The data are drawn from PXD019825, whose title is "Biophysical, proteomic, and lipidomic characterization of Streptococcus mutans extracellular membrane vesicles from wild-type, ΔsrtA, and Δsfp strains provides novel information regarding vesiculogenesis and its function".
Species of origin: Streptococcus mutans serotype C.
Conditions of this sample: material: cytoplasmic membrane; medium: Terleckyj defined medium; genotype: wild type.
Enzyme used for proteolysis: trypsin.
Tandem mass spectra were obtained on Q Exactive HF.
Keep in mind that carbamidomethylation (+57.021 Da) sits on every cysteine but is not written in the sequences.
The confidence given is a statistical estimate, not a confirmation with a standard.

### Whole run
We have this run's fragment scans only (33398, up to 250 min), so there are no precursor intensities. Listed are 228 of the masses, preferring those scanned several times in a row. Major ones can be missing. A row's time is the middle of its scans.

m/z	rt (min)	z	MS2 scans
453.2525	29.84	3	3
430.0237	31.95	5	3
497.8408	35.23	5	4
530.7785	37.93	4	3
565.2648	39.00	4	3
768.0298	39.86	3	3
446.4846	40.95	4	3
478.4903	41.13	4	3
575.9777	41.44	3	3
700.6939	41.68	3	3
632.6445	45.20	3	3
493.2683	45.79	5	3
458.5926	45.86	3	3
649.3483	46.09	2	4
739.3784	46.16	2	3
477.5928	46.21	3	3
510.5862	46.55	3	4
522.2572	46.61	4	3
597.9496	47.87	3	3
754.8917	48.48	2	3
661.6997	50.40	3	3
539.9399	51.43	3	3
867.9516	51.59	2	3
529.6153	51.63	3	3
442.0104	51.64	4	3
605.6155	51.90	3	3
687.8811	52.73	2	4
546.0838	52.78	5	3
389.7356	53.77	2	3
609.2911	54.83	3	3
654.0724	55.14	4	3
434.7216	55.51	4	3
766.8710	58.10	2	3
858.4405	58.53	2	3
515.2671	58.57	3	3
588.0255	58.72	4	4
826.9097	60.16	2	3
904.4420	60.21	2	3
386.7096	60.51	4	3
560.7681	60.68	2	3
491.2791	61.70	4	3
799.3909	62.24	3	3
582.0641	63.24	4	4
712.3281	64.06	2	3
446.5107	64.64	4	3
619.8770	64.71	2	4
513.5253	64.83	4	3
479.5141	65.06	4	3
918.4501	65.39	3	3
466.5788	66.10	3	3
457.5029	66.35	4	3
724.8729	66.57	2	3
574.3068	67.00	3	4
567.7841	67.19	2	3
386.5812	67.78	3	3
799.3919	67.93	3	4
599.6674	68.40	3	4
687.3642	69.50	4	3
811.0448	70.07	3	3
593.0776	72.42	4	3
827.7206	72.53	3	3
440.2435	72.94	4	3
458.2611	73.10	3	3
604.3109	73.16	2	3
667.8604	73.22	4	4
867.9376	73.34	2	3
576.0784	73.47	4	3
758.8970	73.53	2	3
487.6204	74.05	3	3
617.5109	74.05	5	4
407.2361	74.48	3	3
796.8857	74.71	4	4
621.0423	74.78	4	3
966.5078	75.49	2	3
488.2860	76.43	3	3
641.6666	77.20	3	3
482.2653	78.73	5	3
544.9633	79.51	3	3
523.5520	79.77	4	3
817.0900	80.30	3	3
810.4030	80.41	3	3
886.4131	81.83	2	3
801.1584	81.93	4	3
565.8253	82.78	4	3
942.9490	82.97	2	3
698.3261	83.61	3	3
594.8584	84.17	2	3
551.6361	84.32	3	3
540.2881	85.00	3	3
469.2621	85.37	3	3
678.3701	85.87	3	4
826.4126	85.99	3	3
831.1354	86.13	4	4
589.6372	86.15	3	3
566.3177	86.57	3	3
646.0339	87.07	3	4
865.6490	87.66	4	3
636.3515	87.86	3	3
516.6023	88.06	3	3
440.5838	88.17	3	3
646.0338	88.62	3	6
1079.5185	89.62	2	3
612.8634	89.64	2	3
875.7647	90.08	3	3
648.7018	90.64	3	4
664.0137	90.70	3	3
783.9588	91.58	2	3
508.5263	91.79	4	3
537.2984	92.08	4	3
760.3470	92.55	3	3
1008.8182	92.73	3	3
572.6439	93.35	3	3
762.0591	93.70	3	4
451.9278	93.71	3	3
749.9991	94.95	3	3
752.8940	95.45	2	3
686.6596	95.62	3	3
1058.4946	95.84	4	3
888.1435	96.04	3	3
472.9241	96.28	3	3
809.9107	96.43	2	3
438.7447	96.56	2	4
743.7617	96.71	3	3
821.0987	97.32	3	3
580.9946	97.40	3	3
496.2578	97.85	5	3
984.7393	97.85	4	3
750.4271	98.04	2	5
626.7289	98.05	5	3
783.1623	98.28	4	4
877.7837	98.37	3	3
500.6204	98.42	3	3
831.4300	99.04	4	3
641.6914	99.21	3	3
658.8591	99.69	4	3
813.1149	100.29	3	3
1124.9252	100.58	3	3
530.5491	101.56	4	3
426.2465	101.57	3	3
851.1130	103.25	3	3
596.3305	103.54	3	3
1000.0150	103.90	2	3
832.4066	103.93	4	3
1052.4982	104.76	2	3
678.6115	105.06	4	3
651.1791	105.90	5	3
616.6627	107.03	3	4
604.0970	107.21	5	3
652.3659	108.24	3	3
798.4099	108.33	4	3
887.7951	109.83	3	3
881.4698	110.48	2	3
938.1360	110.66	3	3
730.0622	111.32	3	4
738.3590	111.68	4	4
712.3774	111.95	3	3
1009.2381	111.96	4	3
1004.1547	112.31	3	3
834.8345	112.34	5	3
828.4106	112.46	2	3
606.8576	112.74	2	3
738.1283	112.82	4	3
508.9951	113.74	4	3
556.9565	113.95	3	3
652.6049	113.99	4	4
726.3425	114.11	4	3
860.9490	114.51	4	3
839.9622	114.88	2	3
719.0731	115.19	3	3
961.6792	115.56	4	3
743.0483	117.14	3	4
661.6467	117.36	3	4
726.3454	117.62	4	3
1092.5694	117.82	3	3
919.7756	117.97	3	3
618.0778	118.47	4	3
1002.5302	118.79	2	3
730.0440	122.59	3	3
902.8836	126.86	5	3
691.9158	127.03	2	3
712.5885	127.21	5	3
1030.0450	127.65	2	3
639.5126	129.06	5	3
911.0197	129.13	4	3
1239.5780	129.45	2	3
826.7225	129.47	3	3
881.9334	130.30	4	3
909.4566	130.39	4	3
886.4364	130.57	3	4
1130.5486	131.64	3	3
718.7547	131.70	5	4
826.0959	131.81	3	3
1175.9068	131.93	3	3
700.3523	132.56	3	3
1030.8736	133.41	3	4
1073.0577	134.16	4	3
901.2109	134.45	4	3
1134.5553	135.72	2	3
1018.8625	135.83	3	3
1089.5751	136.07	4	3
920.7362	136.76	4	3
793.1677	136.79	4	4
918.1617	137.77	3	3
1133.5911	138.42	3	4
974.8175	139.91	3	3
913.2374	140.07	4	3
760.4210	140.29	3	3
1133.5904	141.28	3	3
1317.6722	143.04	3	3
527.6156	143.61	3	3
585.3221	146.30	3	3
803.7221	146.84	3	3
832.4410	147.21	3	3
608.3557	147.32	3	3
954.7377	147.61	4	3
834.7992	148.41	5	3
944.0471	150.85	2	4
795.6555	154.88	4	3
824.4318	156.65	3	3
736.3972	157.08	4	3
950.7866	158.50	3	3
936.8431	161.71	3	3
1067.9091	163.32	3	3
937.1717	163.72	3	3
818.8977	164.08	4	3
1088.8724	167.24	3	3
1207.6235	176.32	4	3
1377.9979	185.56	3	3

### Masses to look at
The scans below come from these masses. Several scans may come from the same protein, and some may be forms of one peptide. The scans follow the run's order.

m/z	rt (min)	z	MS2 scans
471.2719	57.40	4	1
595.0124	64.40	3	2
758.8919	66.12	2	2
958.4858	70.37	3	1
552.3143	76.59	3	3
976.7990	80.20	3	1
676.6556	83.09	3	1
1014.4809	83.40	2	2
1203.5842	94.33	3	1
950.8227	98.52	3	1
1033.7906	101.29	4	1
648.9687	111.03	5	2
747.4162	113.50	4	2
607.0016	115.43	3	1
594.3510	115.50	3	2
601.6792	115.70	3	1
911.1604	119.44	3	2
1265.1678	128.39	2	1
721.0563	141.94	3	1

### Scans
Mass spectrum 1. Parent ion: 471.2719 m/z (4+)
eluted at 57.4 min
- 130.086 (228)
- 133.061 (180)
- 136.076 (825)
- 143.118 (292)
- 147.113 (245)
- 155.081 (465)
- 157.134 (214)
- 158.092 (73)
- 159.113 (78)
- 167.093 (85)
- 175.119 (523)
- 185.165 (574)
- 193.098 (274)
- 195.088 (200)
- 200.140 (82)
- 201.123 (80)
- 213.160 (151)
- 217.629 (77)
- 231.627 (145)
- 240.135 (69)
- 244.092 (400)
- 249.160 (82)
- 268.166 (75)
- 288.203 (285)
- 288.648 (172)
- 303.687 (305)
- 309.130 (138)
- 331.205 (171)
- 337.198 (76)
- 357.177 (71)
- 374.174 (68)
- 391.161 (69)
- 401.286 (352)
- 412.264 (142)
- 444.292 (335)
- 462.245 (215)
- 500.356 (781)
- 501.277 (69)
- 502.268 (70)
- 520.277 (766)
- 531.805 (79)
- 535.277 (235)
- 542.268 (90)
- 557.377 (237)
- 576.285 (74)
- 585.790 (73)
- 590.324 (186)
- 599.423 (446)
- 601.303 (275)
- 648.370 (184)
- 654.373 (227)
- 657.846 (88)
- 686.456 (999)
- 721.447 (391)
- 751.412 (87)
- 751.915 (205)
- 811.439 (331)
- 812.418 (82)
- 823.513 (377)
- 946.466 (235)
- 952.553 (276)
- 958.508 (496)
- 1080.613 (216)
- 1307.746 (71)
Marked peaks:
y1+ +R	175.119
y2+ +I	288.203
y3+ +L	401.286
y4+ +V	500.356
y5+ +V	599.423
y6+ +S	686.456
y7+ +H	823.513
y7++	412.264
y8+ +E	952.553
y9+ +Q	1080.613
y11+ +NL	1307.746
y11++	654.373
y13++ +GH	751.412
y13+++	501.277
b3+ +IPG	268.166
y1-NH3+	158.092
y9-H2O++	531.805
internal GHN	309.130
internal PGIGH	462.245
internal PGIGHN	576.285
Proposed peptides:
#1 IPGIGHNLQEHSVVLIR	high
From: Small ribosomal subunit protein uS12 (rpsL, P59167)

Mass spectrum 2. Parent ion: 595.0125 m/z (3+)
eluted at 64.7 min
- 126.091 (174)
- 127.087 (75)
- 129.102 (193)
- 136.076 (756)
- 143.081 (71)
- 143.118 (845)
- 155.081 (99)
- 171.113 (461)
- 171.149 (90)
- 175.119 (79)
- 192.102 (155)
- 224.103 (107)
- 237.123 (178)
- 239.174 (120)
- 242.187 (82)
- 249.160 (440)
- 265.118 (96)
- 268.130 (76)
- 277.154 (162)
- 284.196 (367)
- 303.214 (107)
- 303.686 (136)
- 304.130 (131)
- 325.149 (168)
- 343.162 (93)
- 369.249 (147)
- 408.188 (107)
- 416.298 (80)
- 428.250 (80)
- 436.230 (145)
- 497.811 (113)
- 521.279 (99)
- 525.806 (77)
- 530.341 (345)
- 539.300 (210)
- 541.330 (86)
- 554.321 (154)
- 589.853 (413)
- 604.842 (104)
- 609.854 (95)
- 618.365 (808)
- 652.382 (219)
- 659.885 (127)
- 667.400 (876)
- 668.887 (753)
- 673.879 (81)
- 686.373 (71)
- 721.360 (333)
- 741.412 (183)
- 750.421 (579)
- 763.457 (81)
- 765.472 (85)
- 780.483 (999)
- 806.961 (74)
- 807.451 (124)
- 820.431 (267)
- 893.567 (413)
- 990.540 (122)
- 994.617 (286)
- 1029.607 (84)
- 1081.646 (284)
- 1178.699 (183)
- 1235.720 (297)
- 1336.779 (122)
Marked peaks:
y2+ +RK	303.214
y3+ +L	416.298
y4+ +N	530.341
y5+ +H	667.400
y6+ +L	780.483
y7+ +I	893.567
y8+ +T	994.617
y8++	497.811
y9+ +S	1081.646
y9++	541.330
y10+ +P	1178.699
y10++	589.853
y11+ +G	1235.720
y11++	618.365
y12+ +T	1336.779
y12++	668.887
y13++ +Y	750.421
y14++ +I	806.961
b2+ +GL	171.113
b3+ +I	284.196
y1-H2O+	129.102
y6-NH3+	763.457
y11-NH3++	609.854
y12-H2O++	659.885
y13-H2O++	741.412
a2+	143.118
internal GP-CO	127.087
internal GP	155.081
internal YT-CO	237.123
internal IY-CO	249.160
internal YT	265.118
internal IY	277.154
internal TGPS	343.162
immonium Y	136.076
Proposed peptides:
#1 GLIYTGPSTILHNLRK	high
From: Cell division protein FtsA (ftsA, A0AAX1JZP4)

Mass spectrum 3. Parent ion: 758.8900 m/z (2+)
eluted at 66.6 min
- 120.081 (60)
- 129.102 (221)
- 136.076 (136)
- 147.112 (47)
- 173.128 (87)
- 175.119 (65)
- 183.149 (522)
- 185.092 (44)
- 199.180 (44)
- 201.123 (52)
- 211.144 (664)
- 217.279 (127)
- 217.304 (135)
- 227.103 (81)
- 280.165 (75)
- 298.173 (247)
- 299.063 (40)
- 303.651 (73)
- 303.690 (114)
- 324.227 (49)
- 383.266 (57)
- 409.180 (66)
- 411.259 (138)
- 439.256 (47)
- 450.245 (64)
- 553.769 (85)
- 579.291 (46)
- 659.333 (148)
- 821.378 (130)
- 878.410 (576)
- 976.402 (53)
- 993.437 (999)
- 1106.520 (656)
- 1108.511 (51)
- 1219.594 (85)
Marked peaks: nothing assigned
Proposed peptides: no peptide assigned

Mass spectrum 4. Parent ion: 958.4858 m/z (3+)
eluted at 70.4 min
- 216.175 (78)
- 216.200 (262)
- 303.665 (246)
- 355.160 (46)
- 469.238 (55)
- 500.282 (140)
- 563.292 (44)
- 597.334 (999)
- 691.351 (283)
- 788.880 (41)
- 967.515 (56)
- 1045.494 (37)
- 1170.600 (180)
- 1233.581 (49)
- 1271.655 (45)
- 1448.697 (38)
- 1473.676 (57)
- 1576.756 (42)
Marked peaks:
y4+	500.282
y5+ +P	597.334
y8+ +EQL	967.515
b5+	563.292
b6+ +Q	691.351
b9+ +PQE	1045.494
b11+ +ST	1233.581
b14+ +TLE	1576.756
b14++	788.880
internal PQE	355.160
Proposed peptides:
#1 TRSFAQPQESTTLESQLEQLPPQQK isolated at M+2	medium
#2 TRSFAQPQESTTLESQ[Deamidated]LEQLPPQQK isolated at M+1	very low
The extra dalton could be deamidation or an isotope peak.
From: Cell division protein FtsA (ftsA, A0AAX1JZP4)

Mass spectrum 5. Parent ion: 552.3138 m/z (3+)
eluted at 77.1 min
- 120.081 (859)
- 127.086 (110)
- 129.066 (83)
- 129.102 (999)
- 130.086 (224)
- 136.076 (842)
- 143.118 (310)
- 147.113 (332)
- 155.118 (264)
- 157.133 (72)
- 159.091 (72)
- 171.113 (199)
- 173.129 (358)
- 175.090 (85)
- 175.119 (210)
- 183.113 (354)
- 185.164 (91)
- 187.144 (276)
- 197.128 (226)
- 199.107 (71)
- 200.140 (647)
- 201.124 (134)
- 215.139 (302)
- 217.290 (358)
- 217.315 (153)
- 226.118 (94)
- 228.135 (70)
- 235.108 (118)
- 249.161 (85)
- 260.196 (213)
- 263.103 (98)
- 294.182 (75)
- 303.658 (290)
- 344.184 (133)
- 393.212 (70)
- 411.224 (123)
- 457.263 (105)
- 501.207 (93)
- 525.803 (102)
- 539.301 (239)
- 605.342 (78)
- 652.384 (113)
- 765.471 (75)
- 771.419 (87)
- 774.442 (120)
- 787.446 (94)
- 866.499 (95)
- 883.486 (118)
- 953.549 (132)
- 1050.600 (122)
Compared with scan 2, the neutral mass is about 128.10 Da lighter. Recurring here: scan 2's b2+. Shifted by that mass: that scan's y2+ to 175.119 (y1+ here), y5+ to 539.301 (y4+ here), y6+ to 652.384 (y5+ here), y7+ to 765.471 (y6+ here), y9+ to 953.549 (y8+ here).
Marked peaks:
y1+ +R	175.119
y4+ +HNL	539.301
y5+ +L	652.384
y6+ +I	765.471
y8+ +ST	953.549
y9+ +P	1050.600
y9++	525.803
b2+ +GL	171.113
a2+	143.118
immonium Y	136.076
Proposed peptides:
#1 GLIYTGPSTILHNLR	high
From: Cell division protein FtsA (ftsA, A0AAX1JZP4)

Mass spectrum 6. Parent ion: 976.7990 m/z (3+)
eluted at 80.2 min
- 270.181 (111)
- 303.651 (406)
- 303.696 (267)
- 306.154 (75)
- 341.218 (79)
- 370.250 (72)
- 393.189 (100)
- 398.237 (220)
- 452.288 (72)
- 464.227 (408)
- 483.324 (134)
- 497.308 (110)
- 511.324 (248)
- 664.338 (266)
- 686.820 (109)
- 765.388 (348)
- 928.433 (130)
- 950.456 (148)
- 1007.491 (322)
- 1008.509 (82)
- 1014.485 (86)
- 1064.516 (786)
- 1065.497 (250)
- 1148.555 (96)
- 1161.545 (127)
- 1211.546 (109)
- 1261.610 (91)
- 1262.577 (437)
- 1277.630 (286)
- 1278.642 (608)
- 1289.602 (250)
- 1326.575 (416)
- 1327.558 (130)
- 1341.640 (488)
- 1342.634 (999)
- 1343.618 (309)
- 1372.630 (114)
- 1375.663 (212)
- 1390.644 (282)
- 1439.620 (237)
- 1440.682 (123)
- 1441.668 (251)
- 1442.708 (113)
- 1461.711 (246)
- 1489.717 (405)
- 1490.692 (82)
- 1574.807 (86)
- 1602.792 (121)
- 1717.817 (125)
Marked peaks:
y2+ +MR	306.154
y3+ +S	393.189
y4+ +A	464.227
y6+ +TV	664.338
y7+ +T	765.388
y9+ +GQ	950.456
y10+ +G	1007.491
y11+ +G	1064.516
y12+ +M[Oxidation]	1211.546
y13+ +D	1326.575
b9+	1014.485
b10+ +F	1161.545
b12+ +GA	1289.602
b13+ +T	1390.644
b14+ +V	1489.717
b15+ +I	1602.792
b16+ +D	1717.817
y13-CH4SO+	1262.577
b13-H2O+	1372.630
b13-H2O++	686.820
a12+	1261.610
a15+	1574.807
Proposed peptides:
#1 SVLNEGEREFGATVIDM[Oxidation]GGGQTTVASMR	high
From: Cell division protein FtsA (ftsA, A0AAX1JZP4)

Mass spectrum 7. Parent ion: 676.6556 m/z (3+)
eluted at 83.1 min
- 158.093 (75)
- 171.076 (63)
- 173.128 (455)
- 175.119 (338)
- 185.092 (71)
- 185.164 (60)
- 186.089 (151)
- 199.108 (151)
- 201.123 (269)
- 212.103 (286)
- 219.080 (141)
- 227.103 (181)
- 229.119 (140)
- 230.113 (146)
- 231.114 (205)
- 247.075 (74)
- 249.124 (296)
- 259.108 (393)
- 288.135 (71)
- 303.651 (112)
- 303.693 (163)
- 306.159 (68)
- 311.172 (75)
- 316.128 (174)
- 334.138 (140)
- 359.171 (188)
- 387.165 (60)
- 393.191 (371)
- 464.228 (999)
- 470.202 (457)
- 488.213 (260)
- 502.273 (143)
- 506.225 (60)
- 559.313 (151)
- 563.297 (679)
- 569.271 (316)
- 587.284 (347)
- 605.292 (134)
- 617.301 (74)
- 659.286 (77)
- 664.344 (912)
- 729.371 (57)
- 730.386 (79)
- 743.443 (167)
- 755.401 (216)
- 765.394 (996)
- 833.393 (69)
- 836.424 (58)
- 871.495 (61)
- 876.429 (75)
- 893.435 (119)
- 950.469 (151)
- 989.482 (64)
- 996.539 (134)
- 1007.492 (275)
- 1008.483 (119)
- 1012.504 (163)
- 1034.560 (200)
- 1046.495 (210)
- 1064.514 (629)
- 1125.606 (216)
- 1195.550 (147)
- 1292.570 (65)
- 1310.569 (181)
Relative to scan 6, the neutral mass is about 900.43 Da lighter. The peaks in common include scan 6's y2+, y3+, y4+, y6+, y7+, y9+, y10+ and y11+.
Marked peaks:
y1+ +R	175.119
y2+ +M	306.159
y3+ +S	393.191
y4+ +A	464.228
y5+ +V	563.297
y6+ +T	664.344
y7+ +T	765.394
y9+ +GQ	950.469
y10+ +G	1007.492
y11+ +G	1064.514
y12+ +M	1195.550
y13+ +D	1310.569
y18++	876.429
b3+ +EFG	334.138
b5+ +AT	506.225
b6+ +V	605.292
b8+ +ID	833.393
y1-NH3+	158.093
y10-H2O+	989.482
y11-H2O+	1046.495
y13-H2O+	1292.570
b2-H2O+	259.108
b3-H2O+	316.128
b4-H2O+	387.165
b5-H2O+	488.213
b6-H2O+	587.284
a2+	249.124
internal TV-CO	173.128
internal GQ	186.089
internal TV	201.123
internal QT-H2O	212.103
internal SM	219.080
internal ID	229.119
internal QT	230.113
internal DM	247.075
Proposed peptides:
#1 EFGATVIDMGGGQTTVASMR	high
From: Cell division protein FtsA (ftsA, A0AAX1JZP4)

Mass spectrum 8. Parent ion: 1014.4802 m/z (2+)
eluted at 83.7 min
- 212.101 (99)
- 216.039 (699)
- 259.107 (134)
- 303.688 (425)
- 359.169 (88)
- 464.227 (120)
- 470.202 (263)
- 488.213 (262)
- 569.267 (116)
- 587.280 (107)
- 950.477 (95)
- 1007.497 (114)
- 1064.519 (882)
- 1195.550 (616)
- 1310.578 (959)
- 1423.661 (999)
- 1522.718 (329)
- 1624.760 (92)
The same neutral mass as scan 7, at another charge. Shared peaks include that scan's y4+, y9+, y10+, y11+, y12+ and y13+.
Marked peaks:
y4+	464.227
y9+	950.477
y10+ +G	1007.497
y11+ +G	1064.519
y12+ +M	1195.550
y13+ +D	1310.578
y14+ +I	1423.661
y15+ +V	1522.718
b2-H2O+	259.107
b5-H2O+	488.213
b6-H2O+	587.280
Proposed peptides:
#1 EFGATVIDMGGGQTTVASMR	fairly high
From: Cell division protein FtsA (ftsA, A0AAX1JZP4)

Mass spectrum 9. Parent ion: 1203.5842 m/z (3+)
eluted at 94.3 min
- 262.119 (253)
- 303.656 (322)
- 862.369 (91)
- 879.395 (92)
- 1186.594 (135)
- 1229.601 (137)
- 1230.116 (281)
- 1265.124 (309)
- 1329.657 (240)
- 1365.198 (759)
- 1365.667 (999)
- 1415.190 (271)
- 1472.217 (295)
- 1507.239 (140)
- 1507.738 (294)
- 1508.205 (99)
Marked peaks:
y21++	1186.594
y22++ +S	1230.116
y25++ +AEA	1365.667
y26++ +V	1415.190
y27++ +N	1472.217
y28++ +A	1507.738
b2+ +FN	262.119
b8+	879.395
b8-NH3+	862.369
Proposed peptides:
#1 FNFGEANVAEASSTETVQVEVVGERN[Deamidated]PVEITER	very low
#2 FNFGEANVAEASSTETVQ[Deamidated]VEVVGERNPVEITER	very low
The doubt is over which residue is modified.
From: Cell division protein FtsA (ftsA, A0AAX1JZP4), if the peptide is right

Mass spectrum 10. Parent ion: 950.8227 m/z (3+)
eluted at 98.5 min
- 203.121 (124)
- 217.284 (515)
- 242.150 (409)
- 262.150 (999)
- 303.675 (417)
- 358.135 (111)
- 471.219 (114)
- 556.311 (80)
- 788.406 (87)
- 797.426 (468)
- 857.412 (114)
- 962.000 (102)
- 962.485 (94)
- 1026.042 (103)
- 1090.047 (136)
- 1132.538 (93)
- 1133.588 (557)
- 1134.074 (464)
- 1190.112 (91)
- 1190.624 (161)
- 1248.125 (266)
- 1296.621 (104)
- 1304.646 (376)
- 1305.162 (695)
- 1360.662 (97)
Marked peaks: nothing assigned
Proposed peptides: unidentified

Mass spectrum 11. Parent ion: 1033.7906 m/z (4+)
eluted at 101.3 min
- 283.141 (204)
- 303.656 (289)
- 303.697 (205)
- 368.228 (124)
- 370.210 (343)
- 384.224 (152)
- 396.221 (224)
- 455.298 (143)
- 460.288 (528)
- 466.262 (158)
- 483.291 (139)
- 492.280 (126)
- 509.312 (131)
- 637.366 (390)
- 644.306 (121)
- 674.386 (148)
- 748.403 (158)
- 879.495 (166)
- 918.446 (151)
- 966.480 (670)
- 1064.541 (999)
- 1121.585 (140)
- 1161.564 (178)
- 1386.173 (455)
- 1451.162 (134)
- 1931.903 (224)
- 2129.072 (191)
Marked peaks:
y4+	460.288
y6+ +VD	674.386
y8+ +ED	918.446
y10+ +KD	1161.564
y17++	966.480
y19++ +PV	1064.541
y25++	1386.173
b4+	370.210
b5+ +L	483.291
b5-NH3+	466.262
b8-NH3+	748.403
a5+	455.298
internal PAN	283.141
internal NVGL	384.224
internal LPAN	396.221
internal PANLLQ	637.366
internal PTQGM[Oxidation]I	644.306
Proposed peptides:
#1 VNVGLPANLLQIEPTQGM[Oxidation]IPVPSESKEIKDEDVDSVVR	low
From: Cell division protein FtsA (ftsA, A0AAX1JZP4), if the peptide is right

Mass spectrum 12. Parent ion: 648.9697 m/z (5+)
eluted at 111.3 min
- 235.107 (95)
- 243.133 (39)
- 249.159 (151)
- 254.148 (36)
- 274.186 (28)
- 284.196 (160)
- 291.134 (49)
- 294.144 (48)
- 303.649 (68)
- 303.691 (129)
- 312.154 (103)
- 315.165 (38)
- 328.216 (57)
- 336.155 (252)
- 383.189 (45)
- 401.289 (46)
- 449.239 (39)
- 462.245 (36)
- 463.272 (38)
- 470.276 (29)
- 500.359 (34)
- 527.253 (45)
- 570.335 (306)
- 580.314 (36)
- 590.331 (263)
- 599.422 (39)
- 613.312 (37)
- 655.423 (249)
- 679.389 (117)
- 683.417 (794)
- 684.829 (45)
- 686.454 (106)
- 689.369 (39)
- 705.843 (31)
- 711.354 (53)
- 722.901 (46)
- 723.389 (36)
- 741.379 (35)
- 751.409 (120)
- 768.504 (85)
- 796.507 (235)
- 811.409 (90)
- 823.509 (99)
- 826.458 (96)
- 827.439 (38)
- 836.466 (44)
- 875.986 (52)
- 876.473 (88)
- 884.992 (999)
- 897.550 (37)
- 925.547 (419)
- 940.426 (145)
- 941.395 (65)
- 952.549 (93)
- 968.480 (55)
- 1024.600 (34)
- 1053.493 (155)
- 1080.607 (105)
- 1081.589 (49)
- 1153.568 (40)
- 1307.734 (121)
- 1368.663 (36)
Relative to scan 1, this peptide measures about 1358.75 Da heavier. Recurring here: that scan's y4+, y5+, y6+, y7+, y8+, y9+, y11+ and y13++.
Marked peaks:
y3+ +LIR	401.289
y4+ +V	500.359
y5+ +V	599.422
y6+ +S	686.454
y7+ +H	823.509
y8+ +E	952.549
y9+ +Q	1080.607
y11+ +NL	1307.734
y12++ +H	722.901
y13++ +G	751.409
y15++ +GI	836.466
y16++ +P	884.992
y16+++	590.331
b5+	570.335
b6+ +L	683.417
b7+ +I	796.507
b8+ +E	925.547
b8++	463.272
b9+ +V	1024.600
y16-H2O++	875.986
y16-NH3++	876.473
a6+	655.423
a7+	768.504
a8+	897.550
internal AY	235.107
internal IE	243.133
internal LSN	315.165
internal TAY	336.155
internal TAYI	449.239
internal PGIGH	462.245
Proposed peptides:
#1 VRLSNLIEVTAYIPGIGHNLQEHSVVLIR	high
From: Small ribosomal subunit protein uS12 (rpsL, P59167)

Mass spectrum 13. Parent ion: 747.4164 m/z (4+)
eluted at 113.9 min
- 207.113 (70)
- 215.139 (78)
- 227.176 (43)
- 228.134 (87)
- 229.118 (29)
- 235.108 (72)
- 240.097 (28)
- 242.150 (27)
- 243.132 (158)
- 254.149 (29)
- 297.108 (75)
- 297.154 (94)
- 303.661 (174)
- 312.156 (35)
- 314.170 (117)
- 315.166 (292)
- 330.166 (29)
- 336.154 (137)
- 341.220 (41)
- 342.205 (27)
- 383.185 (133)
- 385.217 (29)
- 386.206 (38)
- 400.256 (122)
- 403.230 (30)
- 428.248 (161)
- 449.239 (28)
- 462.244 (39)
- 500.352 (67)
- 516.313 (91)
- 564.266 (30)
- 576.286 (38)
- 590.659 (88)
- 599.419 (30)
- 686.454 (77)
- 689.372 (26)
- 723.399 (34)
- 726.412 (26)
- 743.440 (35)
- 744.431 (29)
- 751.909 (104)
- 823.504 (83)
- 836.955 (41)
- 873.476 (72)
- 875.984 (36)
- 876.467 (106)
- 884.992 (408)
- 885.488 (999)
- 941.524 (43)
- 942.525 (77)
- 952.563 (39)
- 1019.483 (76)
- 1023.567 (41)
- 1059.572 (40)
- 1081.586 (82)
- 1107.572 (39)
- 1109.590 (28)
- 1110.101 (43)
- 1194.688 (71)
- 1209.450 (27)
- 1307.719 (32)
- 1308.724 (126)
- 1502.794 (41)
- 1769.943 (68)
Against scan 12, this peptide measures about 254.18 Da lighter. The peaks in common include that scan's y4+, y5+, y6+, y7+ and y8+.
Marked peaks:
y4+	500.352
y5+ +V	599.419
y6+ +S	686.454
y7+ +H	823.504
y8+ +E	952.563
y9+ +Q[Deamidated]	1081.586
y10+ +L	1194.688
y11+ +N	1308.724
y12++ +H	723.399
y13+ +G	1502.794
y13++	751.909
y15++ +GI	836.955
y16+ +P	1769.943
y16++	885.488
y16+++	590.659
y18++ +YI	1023.567
y20++ +TA	1109.590
b3+ +LSN	315.166
b4+ +L	428.248
b9+	941.524
y16-H2O++	876.467
b3-H2O+	297.154
a4+	400.256
internal AY-CO	207.113
internal IE-CO	215.139
internal LI	227.176
internal NL	228.134
internal EV	229.118
internal AY	235.108
internal IE	243.132
internal EVT-H2O	312.156
internal EVT	330.166
internal TAY	336.154
internal NLI	341.220
internal TAYI	449.239
internal PGIGH	462.244
internal PGIGHN	576.286
y20++ isotope	1110.101
Proposed peptides:
#1 LSNLIEVTAYIPGIGHNLQ[Deamidated]EHSVVLIR	fairly high
From: Small ribosomal subunit protein uS12 (rpsL, P59167)

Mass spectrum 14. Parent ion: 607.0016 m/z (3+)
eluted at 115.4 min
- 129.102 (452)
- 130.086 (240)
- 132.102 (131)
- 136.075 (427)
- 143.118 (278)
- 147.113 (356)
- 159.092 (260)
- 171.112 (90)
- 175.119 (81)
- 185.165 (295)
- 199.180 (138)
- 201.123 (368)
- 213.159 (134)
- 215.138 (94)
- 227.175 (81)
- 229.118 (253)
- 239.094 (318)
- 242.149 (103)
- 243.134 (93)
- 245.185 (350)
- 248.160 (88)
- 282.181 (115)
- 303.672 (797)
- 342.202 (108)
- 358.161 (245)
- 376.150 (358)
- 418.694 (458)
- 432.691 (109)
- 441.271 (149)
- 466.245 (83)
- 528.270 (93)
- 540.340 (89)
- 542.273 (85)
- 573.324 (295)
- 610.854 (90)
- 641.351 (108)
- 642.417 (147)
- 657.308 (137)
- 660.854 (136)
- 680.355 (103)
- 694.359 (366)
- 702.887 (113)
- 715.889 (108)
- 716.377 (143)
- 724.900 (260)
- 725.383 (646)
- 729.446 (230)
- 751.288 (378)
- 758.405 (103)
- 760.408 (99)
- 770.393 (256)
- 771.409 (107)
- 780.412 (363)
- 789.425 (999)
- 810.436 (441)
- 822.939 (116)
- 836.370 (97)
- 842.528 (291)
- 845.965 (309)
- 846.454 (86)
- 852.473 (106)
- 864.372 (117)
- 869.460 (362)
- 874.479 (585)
Marked peaks:
y1+ +K	147.113
y2+ +T	248.160
y6+	642.417
y7+ +S	729.446
y8+ +I	842.528
y13++	724.900
y14++ +E	789.425
y15++ +I	845.965
y16++ +G	874.479
b3+ +AGI	242.149
b7+	751.288
b8+ +I	864.372
y1-H2O+	129.102
y1-NH3+	130.086
y13-H2O++	715.889
y14-H2O++	780.412
internal PLA	282.181
internal IEV	342.202
Proposed peptides:
#1 AGIEVENIIISPLALTK and a calcium ion in place of two protons (+37.947 Da), position not fixed by the fragments	fairly high
From: Cell division protein FtsA (ftsA, A0AAX1JZP4)

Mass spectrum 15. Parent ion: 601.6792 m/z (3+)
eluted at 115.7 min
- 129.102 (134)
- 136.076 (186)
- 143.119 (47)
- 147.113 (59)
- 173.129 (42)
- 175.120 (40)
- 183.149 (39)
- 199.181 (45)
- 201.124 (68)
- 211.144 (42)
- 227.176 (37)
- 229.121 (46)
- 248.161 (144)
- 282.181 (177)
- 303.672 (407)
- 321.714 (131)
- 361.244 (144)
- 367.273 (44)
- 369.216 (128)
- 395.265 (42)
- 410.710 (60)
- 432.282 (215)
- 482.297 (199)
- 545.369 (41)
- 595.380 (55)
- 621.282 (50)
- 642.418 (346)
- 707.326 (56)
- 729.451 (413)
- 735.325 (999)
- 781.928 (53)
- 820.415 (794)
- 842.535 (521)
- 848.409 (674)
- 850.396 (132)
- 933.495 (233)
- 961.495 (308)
Relative to scan 14, this peptide measures about 15.97 Da lighter. The peaks in common include that scan's y1+, y2+, y6+, y7+ and y8+. Moved by the same mass: that scan's b7+ to 735.325, b8+ to 848.409.
Marked peaks:
y1+ +K	147.113
y2+ +T	248.161
y3+ +L	361.244
y4+ +A	432.282
y5+ +L	545.369
y6+ +P	642.418
y6++	321.714
y7+ +S	729.451
y8+ +I	842.535
b6+	621.282
b7+ +N	735.325
b8+ +I	848.409
b9+ +I	961.495
y1-H2O+	129.102
a8+	820.415
a9+	933.495
internal IS-CO	173.129
internal PL-CO	183.149
internal II-CO	199.181
internal IS	201.124
internal PL	211.144
internal II	227.176
internal PLA	282.181
internal SPLA	369.216
internal PLAL	395.265
Proposed peptides:
#1 AGIEVENIIISPLALTK and a sodium ion in place of a proton (+21.982 Da), position not fixed by the fragments	fairly high
From: Cell division protein FtsA (ftsA, A0AAX1JZP4)

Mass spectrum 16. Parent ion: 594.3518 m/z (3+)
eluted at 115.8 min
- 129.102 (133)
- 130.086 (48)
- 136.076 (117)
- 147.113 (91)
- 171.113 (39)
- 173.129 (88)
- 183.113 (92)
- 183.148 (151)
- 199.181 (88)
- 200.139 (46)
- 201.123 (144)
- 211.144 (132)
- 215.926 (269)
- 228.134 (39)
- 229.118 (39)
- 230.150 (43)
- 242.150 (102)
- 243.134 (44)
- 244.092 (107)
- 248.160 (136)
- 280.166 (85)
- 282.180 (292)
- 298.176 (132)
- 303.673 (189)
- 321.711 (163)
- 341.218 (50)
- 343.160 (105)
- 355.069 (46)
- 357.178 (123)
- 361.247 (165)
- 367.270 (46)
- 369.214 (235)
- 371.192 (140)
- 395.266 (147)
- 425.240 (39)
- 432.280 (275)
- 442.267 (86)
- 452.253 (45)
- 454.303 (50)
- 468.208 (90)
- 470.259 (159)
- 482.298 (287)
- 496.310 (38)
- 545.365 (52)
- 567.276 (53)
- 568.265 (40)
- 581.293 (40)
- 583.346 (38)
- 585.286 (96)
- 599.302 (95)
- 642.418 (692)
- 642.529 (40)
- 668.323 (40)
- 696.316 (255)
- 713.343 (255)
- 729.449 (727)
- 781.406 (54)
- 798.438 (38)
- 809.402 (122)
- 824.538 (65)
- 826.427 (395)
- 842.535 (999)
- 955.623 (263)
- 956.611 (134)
Relative to scan 15, this peptide measures about 21.98 Da lighter. Shared peaks include scan 15's y2+, y3+, y4+, y5+, y6+, y6++, y7+ and y8+. Moved by the same mass: that scan's b6+ to 599.302, b7+ to 713.343, b8+ to 826.427.
Marked peaks:
y1+ +K	147.113
y2+ +T	248.160
y3+ +L	361.247
y4+ +A	432.280
y5+ +L	545.365
y6+ +P	642.418
y6++	321.711
y7+ +S	729.449
y8+ +I	842.535
y9+ +I	955.623
b3+ +AGI	242.150
b4+ +E	371.192
b5+ +V	470.259
b6+ +E	599.302
b7+ +N	713.343
b8+ +I	826.427
y1-H2O+	129.102
y1-NH3+	130.086
y2-H2O+	230.150
b5-H2O+	452.253
b6-H2O+	581.293
b7-NH3+	696.316
b8-NH3+	809.402
a5+	442.267
a8+	798.438
internal GI	171.113
internal IS-CO	173.129
internal IS-H2O	183.113
internal PL-CO	183.148
internal NI-CO	200.139
internal IS	201.123
internal PL	211.144
internal NI	228.134
internal EV	229.118
internal IE	243.134
internal EN	244.092
internal ISP-H2O	280.166
internal PLA	282.180
internal ISP	298.176
internal NII	341.218
internal VEN	343.160
internal ENI	357.178
internal SPLA	369.214
internal PLAL	395.266
internal NIII	454.303
internal PLALT	496.310
Proposed peptides:
#1 AGIEVENIIISPLALTK	high
From: Cell division protein FtsA (ftsA, A0AAX1JZP4)

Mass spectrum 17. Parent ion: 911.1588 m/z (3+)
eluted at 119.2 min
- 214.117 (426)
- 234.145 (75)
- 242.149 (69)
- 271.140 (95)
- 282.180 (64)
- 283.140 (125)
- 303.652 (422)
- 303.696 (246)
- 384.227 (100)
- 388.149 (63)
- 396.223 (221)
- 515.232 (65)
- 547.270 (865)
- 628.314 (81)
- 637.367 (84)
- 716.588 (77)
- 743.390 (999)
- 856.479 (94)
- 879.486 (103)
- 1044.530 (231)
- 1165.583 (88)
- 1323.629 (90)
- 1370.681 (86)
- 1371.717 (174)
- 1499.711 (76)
Marked peaks:
y2+ +SK	234.145
y5+ +PSE	547.270
y7+ +PV	743.390
y8+ +I	856.479
y10+ +GM	1044.530
y13+ +PTQ	1370.681
y14+ +E	1499.711
b2+ +VN	214.117
y12-H2O++	628.314
internal LQ	242.149
internal NVG	271.140
internal LPA	282.180
internal PAN	283.140
internal LPAN	396.223
internal PANLLQ	637.367
Proposed peptides:
#1 VNVGLPANLLQIEPTQGMIPVPSESK	fairly high
From: Cell division protein FtsA (ftsA, A0AAX1JZP4)

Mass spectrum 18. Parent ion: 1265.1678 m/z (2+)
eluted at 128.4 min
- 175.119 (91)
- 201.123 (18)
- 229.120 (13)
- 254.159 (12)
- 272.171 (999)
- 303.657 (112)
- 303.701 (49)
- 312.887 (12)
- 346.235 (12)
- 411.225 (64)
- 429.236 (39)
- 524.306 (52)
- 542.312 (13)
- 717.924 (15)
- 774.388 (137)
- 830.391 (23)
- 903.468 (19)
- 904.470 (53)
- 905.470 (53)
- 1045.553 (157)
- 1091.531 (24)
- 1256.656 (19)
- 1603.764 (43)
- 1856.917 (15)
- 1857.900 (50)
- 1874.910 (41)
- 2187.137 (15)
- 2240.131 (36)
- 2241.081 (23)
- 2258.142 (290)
Marked peaks:
y1+ +R	175.119
y2+ +P	272.171
y9+	1045.553
y16+	1874.910
b2+ +EV	229.120
b4+ +IS	429.236
b5+ +L	542.312
b20+	2258.142
y2-H2O+	254.159
y16-NH3+	1857.900
b4-H2O+	411.225
b5-H2O+	524.306
b17-NH3+	1856.917
b20-H2O+	2240.131
a2+	201.123
parent-NH3++	1256.656
Proposed peptides:
#1 EVISLIPEEFIVDGFQGIRDPR	fairly high
From: Cell division protein FtsA (ftsA, A0AAX1JZP4)

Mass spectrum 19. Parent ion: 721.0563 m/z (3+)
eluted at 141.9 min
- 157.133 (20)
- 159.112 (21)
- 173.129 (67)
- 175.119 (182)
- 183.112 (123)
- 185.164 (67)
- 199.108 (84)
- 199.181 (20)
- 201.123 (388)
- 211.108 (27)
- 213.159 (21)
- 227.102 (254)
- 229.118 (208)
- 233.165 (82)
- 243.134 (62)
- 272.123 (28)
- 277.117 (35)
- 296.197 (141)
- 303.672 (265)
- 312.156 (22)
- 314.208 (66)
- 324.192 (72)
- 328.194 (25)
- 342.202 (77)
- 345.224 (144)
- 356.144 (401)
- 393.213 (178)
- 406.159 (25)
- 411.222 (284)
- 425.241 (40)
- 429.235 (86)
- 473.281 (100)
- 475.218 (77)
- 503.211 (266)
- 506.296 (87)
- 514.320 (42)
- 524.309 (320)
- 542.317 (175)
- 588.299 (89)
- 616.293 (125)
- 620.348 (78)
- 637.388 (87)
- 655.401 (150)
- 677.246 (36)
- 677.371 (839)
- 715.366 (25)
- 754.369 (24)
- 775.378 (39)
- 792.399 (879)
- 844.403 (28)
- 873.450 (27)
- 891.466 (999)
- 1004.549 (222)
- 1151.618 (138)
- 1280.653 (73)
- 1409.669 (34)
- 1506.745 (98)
Against scan 18, this peptide measures about 368.17 Da lighter. The peaks in common include that scan's b2+, b4+, b5+ and y1+. Moved by the same mass: scan 18's y9+ to 677.371 (y6+ here), y16+ to 1506.745 (y13+ here).
Marked peaks:
y1+ +R	175.119
y3+ +GI	345.224
y4+ +Q	473.281
y5+ +F	620.348
y6+ +G	677.371
y7+ +D	792.399
y8+ +V	891.466
y9+ +I	1004.549
y10+ +F	1151.618
y11+ +E	1280.653
y13+ +PE	1506.745
b2+ +EV	229.118
b3+ +I	342.202
b4+ +S	429.235
b5+ +L	542.317
b6+ +I	655.401
y3-NH3+	328.194
y7-NH3+	775.378
y8-H2O+	873.450
b2-H2O+	211.108
b3-H2O+	324.192
b4-H2O+	411.222
b5-H2O+	524.309
b6-H2O+	637.388
a2+	201.123
a3+	314.208
a5+	514.320
internal VI-CO	185.164
internal PE-CO	199.108
internal VI	213.159
internal PE	227.102
internal VDG	272.123
internal EF	277.117
internal PEE	356.144
internal EEF	406.159
internal PEEF	503.211
internal PEEFI	616.293
internal PEEFIV	715.366
Proposed peptides:
#1 EVISLIPEEFIVDGFQGIR	high
From: Cell division protein FtsA (ftsA, A0AAX1JZP4)

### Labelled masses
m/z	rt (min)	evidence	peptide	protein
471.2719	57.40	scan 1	IPGIGHNLQEHSVVLIR	rpsL
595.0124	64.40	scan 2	GLIYTGPSTILHNLRK	ftsA
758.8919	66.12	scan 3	unknown	-
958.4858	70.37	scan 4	TRSFAQPQESTTLESQLEQLPPQQK isolated at M+2 (uncertain)	ftsA
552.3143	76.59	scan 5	GLIYTGPSTILHNLR	ftsA
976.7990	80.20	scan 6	SVLNEGEREFGATVIDM[Oxidation]GGGQTTVASMR	ftsA
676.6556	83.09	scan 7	EFGATVIDMGGGQTTVASMR	ftsA
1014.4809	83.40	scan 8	EFGATVIDMGGGQTTVASMR	ftsA
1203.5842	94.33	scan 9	FNFGEANVAEASSTETVQVEVVGERN[Deamidated]PVEITER (only a guess)	ftsA, if the peptide is right
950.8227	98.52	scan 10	unknown	-
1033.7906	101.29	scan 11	VNVGLPANLLQIEPTQGM[Oxidation]IPVPSESKEIKDEDVDSVVR (uncertain)	ftsA, if the peptide is right
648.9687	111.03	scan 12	VRLSNLIEVTAYIPGIGHNLQEHSVVLIR	rpsL
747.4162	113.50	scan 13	LSNLIEVTAYIPGIGHNLQ[Deamidated]EHSVVLIR	rpsL
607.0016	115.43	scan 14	AGIEVENIIISPLALTK plus a calcium ion in place of two protons (+37.947 Da), site not determined	ftsA
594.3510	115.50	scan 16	AGIEVENIIISPLALTK	ftsA
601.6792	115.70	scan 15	AGIEVENIIISPLALTK with a sodium ion in place of a proton (+21.982 Da) (unlocalised)	ftsA
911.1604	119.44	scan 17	VNVGLPANLLQIEPTQGMIPVPSESK	ftsA
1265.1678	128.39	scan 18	EVISLIPEEFIVDGFQGIRDPR	ftsA
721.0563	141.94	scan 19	EVISLIPEEFIVDGFQGIR	ftsA

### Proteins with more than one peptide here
- Scans 1, 12 and 13: 3 peptides of Small ribosomal subunit protein uS12 (rpsL, P59167). These scans cover residues 68-96 of its 137 residues.
- Scans 2, 4, 5, 6, 7, 8, 14, 15, 16, 17, 18 and 19: 9 peptides of Cell division protein FtsA (ftsA, A0AAX1JZP4). These scans cover residues 75-100, 124-145, 156-171, 176-220 and 407-431 of its 453 residues. Scans 9 and 11 may belong here too.